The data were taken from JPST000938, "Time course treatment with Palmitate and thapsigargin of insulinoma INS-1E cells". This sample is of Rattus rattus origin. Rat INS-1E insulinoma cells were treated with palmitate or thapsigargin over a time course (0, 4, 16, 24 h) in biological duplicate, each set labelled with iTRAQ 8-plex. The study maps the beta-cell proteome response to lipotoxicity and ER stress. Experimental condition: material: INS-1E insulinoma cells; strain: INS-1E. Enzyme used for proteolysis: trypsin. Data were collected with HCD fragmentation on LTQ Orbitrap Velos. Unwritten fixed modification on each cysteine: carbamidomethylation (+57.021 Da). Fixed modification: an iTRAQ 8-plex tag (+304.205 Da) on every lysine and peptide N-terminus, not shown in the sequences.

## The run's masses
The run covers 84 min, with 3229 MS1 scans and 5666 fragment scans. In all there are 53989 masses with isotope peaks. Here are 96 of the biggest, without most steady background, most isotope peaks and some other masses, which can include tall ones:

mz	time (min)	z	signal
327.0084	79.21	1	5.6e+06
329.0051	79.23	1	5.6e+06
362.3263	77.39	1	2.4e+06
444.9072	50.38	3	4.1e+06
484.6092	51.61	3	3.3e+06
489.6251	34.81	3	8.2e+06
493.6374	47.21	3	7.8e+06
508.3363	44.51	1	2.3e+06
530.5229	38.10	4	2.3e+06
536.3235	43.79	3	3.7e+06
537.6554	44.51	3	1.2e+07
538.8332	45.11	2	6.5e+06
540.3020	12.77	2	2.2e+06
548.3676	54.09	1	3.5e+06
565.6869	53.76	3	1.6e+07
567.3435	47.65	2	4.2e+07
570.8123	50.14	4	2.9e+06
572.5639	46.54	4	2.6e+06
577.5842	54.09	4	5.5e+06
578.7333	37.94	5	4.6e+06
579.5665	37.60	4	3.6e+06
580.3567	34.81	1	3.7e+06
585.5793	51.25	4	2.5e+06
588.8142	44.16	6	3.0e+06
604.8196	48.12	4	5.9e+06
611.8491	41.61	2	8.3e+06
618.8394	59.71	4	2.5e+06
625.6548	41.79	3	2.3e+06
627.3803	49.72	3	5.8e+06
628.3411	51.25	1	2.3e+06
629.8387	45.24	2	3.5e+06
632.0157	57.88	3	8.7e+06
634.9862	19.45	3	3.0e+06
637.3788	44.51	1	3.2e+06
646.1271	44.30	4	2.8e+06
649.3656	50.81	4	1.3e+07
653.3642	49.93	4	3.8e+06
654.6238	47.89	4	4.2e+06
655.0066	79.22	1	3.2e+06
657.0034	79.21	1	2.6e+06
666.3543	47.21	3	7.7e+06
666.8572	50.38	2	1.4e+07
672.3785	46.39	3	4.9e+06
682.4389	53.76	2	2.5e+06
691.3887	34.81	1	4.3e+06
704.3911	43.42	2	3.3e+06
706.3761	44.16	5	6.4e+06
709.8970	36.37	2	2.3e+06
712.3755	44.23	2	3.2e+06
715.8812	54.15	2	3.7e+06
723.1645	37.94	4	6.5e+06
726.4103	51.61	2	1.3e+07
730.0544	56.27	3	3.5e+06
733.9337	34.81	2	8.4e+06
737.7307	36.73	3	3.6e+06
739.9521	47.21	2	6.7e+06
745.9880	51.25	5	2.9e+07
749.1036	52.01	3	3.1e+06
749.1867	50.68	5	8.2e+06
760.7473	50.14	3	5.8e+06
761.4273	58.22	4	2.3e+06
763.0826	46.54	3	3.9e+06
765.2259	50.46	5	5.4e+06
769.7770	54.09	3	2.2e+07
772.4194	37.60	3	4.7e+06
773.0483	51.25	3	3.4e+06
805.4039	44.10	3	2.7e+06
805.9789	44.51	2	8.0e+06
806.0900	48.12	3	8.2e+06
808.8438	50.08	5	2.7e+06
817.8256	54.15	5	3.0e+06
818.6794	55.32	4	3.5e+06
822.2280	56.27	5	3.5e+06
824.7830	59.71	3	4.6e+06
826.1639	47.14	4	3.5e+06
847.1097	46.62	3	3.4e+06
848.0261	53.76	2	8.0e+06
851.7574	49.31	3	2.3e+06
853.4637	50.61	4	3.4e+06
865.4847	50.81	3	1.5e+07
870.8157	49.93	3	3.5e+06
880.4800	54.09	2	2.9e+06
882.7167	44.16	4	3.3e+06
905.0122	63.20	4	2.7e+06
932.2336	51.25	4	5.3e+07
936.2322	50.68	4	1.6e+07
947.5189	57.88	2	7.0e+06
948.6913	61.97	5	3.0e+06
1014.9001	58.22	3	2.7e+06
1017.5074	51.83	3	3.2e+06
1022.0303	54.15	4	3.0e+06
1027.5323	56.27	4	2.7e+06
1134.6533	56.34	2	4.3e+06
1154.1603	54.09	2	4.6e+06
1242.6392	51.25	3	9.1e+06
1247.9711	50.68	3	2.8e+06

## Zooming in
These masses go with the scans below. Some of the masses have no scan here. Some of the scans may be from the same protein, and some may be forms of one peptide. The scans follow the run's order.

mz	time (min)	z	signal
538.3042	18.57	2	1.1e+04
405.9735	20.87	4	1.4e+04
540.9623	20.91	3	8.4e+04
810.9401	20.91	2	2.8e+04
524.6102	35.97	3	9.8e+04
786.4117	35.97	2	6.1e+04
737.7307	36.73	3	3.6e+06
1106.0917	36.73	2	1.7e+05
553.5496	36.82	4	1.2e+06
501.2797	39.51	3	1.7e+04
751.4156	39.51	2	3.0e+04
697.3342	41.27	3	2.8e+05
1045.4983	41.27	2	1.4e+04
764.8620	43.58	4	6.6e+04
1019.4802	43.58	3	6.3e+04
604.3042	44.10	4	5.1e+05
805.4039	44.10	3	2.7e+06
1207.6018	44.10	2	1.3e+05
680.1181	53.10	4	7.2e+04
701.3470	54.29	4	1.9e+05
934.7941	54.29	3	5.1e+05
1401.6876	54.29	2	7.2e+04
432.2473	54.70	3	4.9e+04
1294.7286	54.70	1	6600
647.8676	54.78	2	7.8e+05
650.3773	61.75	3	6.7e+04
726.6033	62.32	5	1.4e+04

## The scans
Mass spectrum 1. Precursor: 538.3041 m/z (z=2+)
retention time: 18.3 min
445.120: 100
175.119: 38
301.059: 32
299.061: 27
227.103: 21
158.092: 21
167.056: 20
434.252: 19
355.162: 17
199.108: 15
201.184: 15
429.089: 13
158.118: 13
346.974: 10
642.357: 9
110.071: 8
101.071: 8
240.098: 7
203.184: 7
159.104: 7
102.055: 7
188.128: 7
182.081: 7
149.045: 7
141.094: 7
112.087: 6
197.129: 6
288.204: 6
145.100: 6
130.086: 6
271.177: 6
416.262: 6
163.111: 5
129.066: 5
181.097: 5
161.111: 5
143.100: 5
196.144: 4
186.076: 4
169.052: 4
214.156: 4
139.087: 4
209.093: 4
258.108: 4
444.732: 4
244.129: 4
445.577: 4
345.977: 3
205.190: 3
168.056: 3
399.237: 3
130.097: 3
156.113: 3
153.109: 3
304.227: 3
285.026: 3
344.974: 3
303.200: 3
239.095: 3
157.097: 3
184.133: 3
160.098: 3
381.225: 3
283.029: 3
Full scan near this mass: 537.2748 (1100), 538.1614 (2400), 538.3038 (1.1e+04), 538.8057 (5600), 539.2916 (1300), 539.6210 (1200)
Explained peaks: -
Best match: none found

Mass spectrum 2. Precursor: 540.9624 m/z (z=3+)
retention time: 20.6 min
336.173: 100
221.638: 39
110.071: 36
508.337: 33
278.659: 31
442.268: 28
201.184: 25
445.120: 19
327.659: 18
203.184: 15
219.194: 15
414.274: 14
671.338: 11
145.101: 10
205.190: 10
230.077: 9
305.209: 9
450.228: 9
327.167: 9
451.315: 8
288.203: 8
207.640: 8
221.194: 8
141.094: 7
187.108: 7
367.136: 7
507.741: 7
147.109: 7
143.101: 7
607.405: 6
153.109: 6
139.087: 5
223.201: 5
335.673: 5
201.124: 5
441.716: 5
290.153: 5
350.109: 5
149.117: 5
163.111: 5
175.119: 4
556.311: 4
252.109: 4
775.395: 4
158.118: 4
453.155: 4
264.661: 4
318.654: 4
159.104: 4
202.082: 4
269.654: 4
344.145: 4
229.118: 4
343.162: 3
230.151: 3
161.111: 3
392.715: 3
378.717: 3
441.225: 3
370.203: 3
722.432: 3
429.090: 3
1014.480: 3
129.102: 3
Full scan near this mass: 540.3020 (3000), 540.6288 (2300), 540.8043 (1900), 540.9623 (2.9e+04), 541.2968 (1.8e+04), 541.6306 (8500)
Explained peaks:
451.32: y1
508.34: y2
607.41: y3
722.43: y4
442.27: b1
221.64: b1(2+)
556.31: b2
278.66: b2(2+)
671.34: b3
336.17: b3(2+)
392.72: b4(2+)
450.23: b5(2+)
1014.48: b6
507.74: b6(2+)
269.65: b2-18(2+)
327.17: b3-18(2+)
327.66: b3-17(2+)
441.23: b5-18(2+)
441.72: b5-17(2+)
414.27: a1
201.12: internal-DL-28
202.08: internal-ND-28
229.12: internal-DL
230.08: internal-ND
343.16: internal-NDL
344.15: internal-DLD
110.07: immonium H
305.21: intact tag
Best match: HNDLDDVGK
Conf.: 0.99

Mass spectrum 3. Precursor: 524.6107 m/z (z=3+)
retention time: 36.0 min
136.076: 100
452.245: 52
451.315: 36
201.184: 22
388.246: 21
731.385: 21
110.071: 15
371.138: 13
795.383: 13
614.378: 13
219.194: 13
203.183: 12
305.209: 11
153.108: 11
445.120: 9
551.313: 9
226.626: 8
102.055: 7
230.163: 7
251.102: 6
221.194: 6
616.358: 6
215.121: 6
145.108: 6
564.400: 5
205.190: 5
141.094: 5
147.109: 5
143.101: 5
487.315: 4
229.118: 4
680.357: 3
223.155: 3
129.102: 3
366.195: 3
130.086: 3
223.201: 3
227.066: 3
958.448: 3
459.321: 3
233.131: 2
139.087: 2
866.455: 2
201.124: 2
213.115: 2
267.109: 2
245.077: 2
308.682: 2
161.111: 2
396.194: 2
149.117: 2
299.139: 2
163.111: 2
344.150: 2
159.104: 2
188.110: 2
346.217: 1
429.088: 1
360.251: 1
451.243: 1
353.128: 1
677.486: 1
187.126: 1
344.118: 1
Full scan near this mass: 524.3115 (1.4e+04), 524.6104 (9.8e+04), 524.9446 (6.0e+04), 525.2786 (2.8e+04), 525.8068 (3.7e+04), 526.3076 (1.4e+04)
Explained peaks:
451.32: y1
614.38: y2
452.25: b1
551.31: b2
680.36: b3
795.38: b4
958.45: b5
487.32: b2-64
616.36: b3-64
731.39: b4-64
201.12: internal-VE-28
227.07: internal-ED-18
229.12: internal-VE
245.08: internal-ED
102.06: immonium E
136.08: immonium Y
305.21: intact tag
Best match: M[+15.9949]VEDYYK
Conf.: 0.99

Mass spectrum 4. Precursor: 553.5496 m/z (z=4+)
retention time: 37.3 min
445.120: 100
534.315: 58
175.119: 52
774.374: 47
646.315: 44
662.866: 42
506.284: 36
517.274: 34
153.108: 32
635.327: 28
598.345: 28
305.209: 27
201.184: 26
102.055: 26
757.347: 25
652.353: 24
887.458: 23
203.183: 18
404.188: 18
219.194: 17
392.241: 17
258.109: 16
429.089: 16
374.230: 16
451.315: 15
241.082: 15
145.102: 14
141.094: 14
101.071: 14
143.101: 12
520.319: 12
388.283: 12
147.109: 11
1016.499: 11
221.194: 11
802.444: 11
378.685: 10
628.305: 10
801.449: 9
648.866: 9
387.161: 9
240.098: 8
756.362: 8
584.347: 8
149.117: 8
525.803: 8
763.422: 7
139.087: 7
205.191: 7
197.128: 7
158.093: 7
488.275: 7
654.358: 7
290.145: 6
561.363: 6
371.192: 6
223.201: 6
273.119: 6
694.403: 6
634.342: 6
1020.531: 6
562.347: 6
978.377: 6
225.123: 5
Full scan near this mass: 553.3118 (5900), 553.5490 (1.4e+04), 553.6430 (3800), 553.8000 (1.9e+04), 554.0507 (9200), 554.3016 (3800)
Explained peaks:
175.12: y1
290.15: y2
404.19: y3
517.27: y4
646.32: y5
774.37: y6
887.46: y7
1016.50: y8
392.24: b1
506.28: b2
635.33: b3
534.32: b4(2+)
598.35: b5(2+)
662.87: b6(2+)
158.09: y1-17
273.12: y2-17
387.16: y3-17
628.31: y5-18
756.36: y6-18
757.35: y6-17
378.69: y6-18(2+)
488.28: b2-18
525.80: b4-17(2+)
654.36: b6-17(2+)
240.10: internal-QE-18
258.11: internal-QE
371.19: internal-QEL
561.36: internal-KQ
562.35: internal-EK
101.07: immonium Q
102.06: immonium E
305.21: intact tag
Best match: SNEKQELQELNDR
Conf.: 0.99

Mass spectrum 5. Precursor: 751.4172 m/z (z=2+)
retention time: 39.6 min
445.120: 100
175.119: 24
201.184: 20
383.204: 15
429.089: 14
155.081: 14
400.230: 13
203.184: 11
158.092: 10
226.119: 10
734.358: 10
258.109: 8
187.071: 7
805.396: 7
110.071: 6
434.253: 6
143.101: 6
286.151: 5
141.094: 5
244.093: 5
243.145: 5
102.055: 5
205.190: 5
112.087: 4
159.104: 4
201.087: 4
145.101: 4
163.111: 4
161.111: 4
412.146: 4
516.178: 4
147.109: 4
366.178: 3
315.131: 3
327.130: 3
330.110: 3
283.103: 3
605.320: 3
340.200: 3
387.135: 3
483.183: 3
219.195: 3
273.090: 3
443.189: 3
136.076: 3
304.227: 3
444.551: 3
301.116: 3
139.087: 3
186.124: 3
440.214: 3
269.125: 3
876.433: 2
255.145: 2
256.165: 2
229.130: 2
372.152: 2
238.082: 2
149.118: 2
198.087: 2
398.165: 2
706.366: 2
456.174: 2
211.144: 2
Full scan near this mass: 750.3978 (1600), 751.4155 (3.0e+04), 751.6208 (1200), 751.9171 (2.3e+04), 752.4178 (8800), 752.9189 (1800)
Explained peaks:
175.12: y1
400.23: y4
434.25: b1
605.32: b4
734.36: b5
805.40: b6
876.43: b7
158.09: y1-17
229.13: y2-17
286.15: y3-17
383.20: y4-17
706.37: a5
226.12: internal-PGA
244.09: internal-GGE
256.17: internal-AAL
258.11: internal-GEA
301.12: internal-GGGE
315.13: internal-GGEA
102.06: immonium E
112.09: immonium R-17
Best match: EGGGEAALLPGAR
Conf.: 0.99

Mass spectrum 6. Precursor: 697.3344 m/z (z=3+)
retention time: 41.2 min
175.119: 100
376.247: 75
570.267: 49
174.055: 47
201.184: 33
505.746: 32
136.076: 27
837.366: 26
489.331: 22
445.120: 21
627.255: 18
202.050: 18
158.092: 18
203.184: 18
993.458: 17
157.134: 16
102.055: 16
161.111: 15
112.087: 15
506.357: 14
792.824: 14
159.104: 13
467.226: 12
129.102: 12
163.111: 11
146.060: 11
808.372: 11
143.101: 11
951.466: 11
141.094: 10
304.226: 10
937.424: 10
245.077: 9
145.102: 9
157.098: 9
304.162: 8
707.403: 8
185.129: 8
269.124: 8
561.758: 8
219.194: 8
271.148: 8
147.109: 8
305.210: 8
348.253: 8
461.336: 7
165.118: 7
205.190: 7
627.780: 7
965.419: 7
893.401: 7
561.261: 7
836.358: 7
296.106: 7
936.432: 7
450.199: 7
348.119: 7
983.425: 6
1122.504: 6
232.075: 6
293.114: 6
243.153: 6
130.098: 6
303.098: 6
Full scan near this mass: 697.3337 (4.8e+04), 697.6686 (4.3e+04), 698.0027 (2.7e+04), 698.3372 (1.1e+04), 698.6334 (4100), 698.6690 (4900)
Explained peaks:
175.12: y1
304.16: y2
467.23: y3
627.26: y4
505.75: y8(2+)
570.27: y9(2+)
627.78: y10(2+)
376.25: b1
489.33: b2
707.40: b3
951.47: b5
158.09: y1-17
450.20: y3-17
837.37: y6-17
936.43: y7-17
993.46: y8-17
1122.50: y9-17
561.26: y9-18(2+)
561.76: y9-17(2+)
792.82: y12-17(2+)
348.25: a1
461.34: a2
129.10: internal-GV-28
157.10: internal-GV
232.08: internal-AC
245.08: internal-ED
293.11: internal-YE
348.12: internal-W[+31.9898]E
102.06: immonium E
112.09: immonium R-17
136.08: immonium Y
305.21: intact tag
Best match: ALW[+31.9898]EDEGVRACYER
Conf.: 0.90

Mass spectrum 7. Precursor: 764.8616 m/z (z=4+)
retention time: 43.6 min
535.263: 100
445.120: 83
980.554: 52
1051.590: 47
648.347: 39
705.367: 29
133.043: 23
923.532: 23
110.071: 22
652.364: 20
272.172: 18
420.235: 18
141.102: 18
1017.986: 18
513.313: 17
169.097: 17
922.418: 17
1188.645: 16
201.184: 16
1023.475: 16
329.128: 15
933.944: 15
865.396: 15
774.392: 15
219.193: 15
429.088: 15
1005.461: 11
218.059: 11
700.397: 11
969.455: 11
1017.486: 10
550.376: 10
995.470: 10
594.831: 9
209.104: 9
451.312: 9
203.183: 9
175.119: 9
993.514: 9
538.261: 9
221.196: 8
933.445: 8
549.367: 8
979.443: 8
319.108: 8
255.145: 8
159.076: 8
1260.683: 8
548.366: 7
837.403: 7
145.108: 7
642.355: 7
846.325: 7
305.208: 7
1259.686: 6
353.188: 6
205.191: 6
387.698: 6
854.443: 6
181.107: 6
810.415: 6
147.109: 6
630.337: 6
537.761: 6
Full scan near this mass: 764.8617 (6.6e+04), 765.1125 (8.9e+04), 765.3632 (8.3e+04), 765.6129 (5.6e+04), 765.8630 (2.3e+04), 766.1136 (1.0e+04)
Explained peaks:
175.12: y1
272.17: y2
513.31: y4
642.36: y5
923.53: y8
980.55: y9
1051.59: y10
1188.65: y11
594.83: y11(2+)
1259.69: y12
630.34: y12(2+)
774.39: y15(2+)
933.45: y18(2+)
1017.49: y20(2+)
420.24: b1
535.26: b2
648.35: b3
705.37: b4
865.40: b5
922.42: b6
1023.48: b7
255.15: y2-17
1005.46: b7-18
837.40: a5
995.47: a7
141.10: internal-PA-28
159.08: internal-GT
169.10: internal-PA
181.11: internal-AH-28
209.10: internal-AH
218.06: internal-GC
319.11: internal-CGT
329.13: internal-PAC
652.36: internal-PALELQ
110.07: immonium H
133.04: immonium C(cam)
305.21: intact tag
933.94: y18(2+) isotope
1017.99: y20(2+) isotope
1260.68: y12 isotope
Best match: DDIGCGTPACSACGAAHAGPALELQPR
Conf.: 0.99

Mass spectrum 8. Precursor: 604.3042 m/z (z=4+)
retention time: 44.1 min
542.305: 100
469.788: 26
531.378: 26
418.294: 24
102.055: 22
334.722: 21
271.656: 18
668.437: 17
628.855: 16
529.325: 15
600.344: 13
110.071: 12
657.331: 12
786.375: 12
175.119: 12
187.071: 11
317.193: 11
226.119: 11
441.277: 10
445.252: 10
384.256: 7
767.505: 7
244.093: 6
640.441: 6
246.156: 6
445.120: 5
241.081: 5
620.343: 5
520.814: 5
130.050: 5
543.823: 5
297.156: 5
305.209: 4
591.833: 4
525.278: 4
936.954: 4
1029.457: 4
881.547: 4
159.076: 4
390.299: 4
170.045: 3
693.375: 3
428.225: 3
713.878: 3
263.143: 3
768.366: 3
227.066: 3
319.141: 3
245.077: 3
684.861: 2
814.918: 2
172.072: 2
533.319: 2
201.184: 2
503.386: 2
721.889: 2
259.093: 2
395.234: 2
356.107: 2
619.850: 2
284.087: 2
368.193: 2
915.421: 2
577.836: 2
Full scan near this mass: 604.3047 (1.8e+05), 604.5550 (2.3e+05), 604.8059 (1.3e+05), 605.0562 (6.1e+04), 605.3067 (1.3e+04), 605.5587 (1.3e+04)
Explained peaks:
175.12: y1
246.16: y2
317.19: y3
445.25: y4
542.31: y5
271.66: y5(2+)
657.33: y6
786.38: y7
915.42: y8
1029.46: y10
418.29: b1
531.38: b2
668.44: b3
334.72: b3(2+)
767.51: b4
384.26: b4(2+)
881.55: b5
441.28: b5(2+)
469.79: b6(2+)
600.34: b8(2+)
628.86: b9(2+)
693.38: b10(2+)
721.89: b11(2+)
814.92: b13(2+)
936.95: b15(2+)
428.23: y4-17
525.28: y5-17
263.14: y5-17(2+)
768.37: y7-18
591.83: b8-17(2+)
619.85: b9-18(2+)
620.34: b9-17(2+)
684.86: b10-17(2+)
390.30: a1
503.39: a2
640.44: a3
159.08: internal-GE-28
172.07: internal-NG
187.07: internal-GE
226.12: internal-PQ
227.07: internal-ED-18
241.08: internal-EE-18
244.09: internal-GEG
245.08: internal-ED
259.09: internal-EE
297.16: internal-PQA
319.14: internal-NGF
368.19: internal-PQAA
102.06: immonium E
110.07: immonium H
305.21: intact tag
Best match: ILHVNGFNGEGGEEDPQAAR
Conf.: 0.99

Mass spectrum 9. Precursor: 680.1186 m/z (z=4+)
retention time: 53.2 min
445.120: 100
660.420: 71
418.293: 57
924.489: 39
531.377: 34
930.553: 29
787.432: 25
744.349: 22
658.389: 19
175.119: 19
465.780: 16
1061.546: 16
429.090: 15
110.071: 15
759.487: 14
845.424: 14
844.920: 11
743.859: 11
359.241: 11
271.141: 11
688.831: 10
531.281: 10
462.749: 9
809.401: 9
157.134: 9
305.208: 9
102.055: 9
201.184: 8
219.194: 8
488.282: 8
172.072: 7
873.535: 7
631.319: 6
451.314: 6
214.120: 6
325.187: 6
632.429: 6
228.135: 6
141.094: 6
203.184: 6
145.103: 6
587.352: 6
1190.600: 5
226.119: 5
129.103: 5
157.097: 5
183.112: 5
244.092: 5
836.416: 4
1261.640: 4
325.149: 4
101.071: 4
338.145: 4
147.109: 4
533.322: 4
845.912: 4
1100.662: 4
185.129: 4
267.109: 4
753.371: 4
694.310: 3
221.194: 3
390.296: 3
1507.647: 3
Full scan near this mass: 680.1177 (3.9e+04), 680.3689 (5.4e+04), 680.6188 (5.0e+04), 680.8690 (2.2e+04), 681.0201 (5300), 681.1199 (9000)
Explained peaks:
175.12: y1
359.24: y3
488.28: y4
587.35: y5
658.39: y6
787.43: y7
924.49: y8
462.75: y8(2+)
1061.55: y9
531.28: y9(2+)
1190.60: y10
1261.64: y11
631.32: y11(2+)
688.83: y12(2+)
809.40: y14(2+)
844.92: y15(2+)
418.29: b1
531.38: b2
660.42: b3
759.49: b4
873.54: b5
930.55: b6
1100.66: b8
743.86: y13-18(2+)
744.35: y13-17(2+)
836.42: y15-17(2+)
632.43: a3
129.10: internal-GV-28
157.10: internal-GV
157.13: internal-AL-28
172.07: internal-NG
185.13: internal-AL
214.12: internal-VN
228.14: internal-GVA
244.09: internal-QD
267.11: internal-EH
271.14: internal-VNG
338.15: internal-AEH
101.07: immonium Q
102.06: immonium E
110.07: immonium H
305.21: intact tag
845.42: y15(2+) isotope
845.91: y15(2+) 2nd isotope
Best match: LLEVNGVALQDAEHHEAVEALR
Conf.: 0.99

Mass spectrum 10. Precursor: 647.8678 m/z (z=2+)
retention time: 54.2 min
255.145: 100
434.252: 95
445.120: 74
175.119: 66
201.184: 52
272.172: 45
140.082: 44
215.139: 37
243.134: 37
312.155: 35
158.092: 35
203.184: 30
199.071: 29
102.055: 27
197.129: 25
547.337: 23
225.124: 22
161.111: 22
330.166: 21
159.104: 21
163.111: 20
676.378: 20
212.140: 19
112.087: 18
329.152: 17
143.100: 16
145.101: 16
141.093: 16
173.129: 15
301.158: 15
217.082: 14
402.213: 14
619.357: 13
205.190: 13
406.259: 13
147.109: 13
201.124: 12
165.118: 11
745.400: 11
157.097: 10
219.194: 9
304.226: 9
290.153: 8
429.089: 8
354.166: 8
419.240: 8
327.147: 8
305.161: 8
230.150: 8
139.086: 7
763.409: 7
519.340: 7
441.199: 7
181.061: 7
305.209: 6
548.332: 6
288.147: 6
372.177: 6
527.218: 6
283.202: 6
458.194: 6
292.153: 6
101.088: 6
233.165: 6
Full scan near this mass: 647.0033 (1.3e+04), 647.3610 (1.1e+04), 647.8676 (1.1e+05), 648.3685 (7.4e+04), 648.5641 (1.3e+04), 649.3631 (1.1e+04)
Explained peaks:
175.12: y1
272.17: y2
419.24: y3
619.36: y5
434.25: b1
547.34: b2
676.38: b3
763.41: b4
158.09: y1-17
255.15: y2-17
402.21: y3-17
745.40: b4-18
406.26: a1
519.34: a2
312.16: internal-LES-18
330.17: internal-LES
102.06: immonium E
112.09: immonium R-17
305.21: intact tag
548.33: b2 isotope
Best match: ELESLFPR
Conf.: 0.99

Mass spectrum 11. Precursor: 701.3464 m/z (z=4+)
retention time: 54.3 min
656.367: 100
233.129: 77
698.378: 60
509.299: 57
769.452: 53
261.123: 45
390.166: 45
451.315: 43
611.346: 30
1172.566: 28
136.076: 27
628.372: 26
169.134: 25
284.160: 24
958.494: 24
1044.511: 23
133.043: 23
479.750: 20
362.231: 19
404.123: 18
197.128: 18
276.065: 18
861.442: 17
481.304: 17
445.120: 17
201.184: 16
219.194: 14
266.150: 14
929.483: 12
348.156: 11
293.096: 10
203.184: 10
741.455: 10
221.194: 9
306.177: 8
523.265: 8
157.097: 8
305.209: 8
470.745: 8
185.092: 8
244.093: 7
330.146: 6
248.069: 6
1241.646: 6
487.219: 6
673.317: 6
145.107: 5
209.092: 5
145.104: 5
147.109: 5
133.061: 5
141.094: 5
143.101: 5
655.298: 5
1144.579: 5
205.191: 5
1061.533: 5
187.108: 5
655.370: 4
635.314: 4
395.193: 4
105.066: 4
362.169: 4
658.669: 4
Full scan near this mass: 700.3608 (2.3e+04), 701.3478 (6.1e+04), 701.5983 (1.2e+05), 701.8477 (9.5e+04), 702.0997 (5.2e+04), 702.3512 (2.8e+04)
Explained peaks:
451.32: y1
611.35: y2
306.18: y2(2+)
698.38: y3
861.44: y4
958.49: y5
479.75: y5(2+)
523.27: y6(2+)
1241.65: y8
362.23: b1
509.30: b2
656.37: b3
769.45: b4
929.48: b5
1044.51: b6
1172.57: b7
470.75: y5-18(2+)
481.30: a2
628.37: a3
741.46: a4
1144.58: a7
157.10: internal-SP-28
169.13: internal-PV-28
185.09: internal-SP
187.11: internal-VS
197.13: internal-PV
233.13: internal-PY-28
244.09: internal-DQ
248.07: internal-SC
261.12: internal-PY
266.15: internal-PVS-18
276.07: internal-CD
284.16: internal-PVS
330.15: internal-SPY-18
348.16: internal-SPY
390.17: internal-PYE
404.12: internal-CDQ
487.22: internal-PYEP
673.32: internal-PYEPVS
133.04: immonium C(cam)
136.08: immonium Y
305.21: intact tag
Best match: GFFICDQPYEPVSPYSCK
Conf.: 0.99

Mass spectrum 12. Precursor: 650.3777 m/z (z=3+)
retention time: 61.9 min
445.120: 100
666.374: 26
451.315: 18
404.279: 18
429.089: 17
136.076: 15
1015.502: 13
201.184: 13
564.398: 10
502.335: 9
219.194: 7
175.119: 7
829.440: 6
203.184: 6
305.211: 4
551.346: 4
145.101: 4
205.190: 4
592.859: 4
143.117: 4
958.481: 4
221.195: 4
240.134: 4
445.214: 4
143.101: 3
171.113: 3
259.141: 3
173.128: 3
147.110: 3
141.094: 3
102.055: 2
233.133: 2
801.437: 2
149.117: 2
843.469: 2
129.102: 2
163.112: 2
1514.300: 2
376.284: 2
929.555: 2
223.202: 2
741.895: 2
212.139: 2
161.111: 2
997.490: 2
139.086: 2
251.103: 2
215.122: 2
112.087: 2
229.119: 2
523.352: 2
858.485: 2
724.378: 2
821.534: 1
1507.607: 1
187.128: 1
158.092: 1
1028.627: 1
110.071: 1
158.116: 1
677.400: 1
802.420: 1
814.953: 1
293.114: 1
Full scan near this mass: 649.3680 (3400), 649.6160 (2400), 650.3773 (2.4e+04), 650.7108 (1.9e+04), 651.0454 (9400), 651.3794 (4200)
Explained peaks:
451.32: y1
564.40: y2
821.53: y5
404.28: b1
551.35: b2
666.37: b3
829.44: b4
958.48: b5
1015.50: b6
997.49: b6-18
376.28: a1
523.35: a2
801.44: a4
102.06: immonium E
136.08: immonium Y
305.21: intact tag
Best match: VFDYEGLGSLLK
Conf.: 0.99

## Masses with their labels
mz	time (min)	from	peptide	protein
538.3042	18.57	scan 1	unknown	-
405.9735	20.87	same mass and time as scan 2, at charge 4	HNDLDDVGK	Aars1
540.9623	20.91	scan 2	HNDLDDVGK	Aars1
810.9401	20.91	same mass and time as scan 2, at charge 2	HNDLDDVGK	Aars1
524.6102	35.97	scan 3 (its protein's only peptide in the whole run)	M[+15.9949]VEDYYK	Plxnb2 (rests on one peptide)
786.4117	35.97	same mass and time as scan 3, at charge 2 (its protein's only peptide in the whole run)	M[+15.9949]VEDYYK	Plxnb2 (rests on one peptide)
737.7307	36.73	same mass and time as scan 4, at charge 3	SNEKQELQELNDR	Prph
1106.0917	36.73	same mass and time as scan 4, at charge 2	SNEKQELQELNDR	Prph
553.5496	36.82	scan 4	SNEKQELQELNDR	Prph
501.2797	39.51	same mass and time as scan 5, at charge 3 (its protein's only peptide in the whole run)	EGGGEAALLPGAR	Mcl1 (rests on one peptide)
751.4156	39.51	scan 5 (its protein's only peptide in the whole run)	EGGGEAALLPGAR	Mcl1 (rests on one peptide)
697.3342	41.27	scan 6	ALW[+31.9898]EDEGVRACYER	Gnas
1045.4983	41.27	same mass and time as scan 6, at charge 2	ALW[+31.9898]EDEGVRACYER	Gnas
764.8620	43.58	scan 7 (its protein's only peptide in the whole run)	DDIGCGTPACSACGAAHAGPALELQPR	Dis3 (rests on one peptide)
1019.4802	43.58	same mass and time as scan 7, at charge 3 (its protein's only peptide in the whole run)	DDIGCGTPACSACGAAHAGPALELQPR	Dis3 (rests on one peptide)
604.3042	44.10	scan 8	ILHVNGFNGEGGEEDPQAAR	Gnas
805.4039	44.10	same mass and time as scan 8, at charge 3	ILHVNGFNGEGGEEDPQAAR	Gnas
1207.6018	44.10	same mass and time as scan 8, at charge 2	ILHVNGFNGEGGEEDPQAAR	Gnas
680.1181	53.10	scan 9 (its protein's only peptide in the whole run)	LLEVNGVALQDAEHHEAVEALR	Scrib (rests on one peptide)
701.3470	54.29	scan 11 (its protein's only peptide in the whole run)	GFFICDQPYEPVSPYSCK	Eprs1 (rests on one peptide)
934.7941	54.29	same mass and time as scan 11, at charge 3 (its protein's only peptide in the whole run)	GFFICDQPYEPVSPYSCK	Eprs1 (rests on one peptide)
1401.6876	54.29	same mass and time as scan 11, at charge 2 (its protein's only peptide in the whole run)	GFFICDQPYEPVSPYSCK	Eprs1 (rests on one peptide)
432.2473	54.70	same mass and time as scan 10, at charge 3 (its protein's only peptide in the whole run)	ELESLFPR	Tbcd (rests on one peptide)
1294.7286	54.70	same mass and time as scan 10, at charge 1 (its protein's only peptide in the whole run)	ELESLFPR	Tbcd (rests on one peptide)
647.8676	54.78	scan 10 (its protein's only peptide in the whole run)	ELESLFPR	Tbcd (rests on one peptide)
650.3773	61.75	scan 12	VFDYEGLGSLLK	Dock5
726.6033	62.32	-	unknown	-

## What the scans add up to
- Scans 6 and 8: 2 peptides of Guanine nucleotide-binding protein G(s) subunit alpha isoforms short (Gnas, P63095, Rattus norvegicus). These scans cover residues 62-81 and 152-165 of its 394 residues.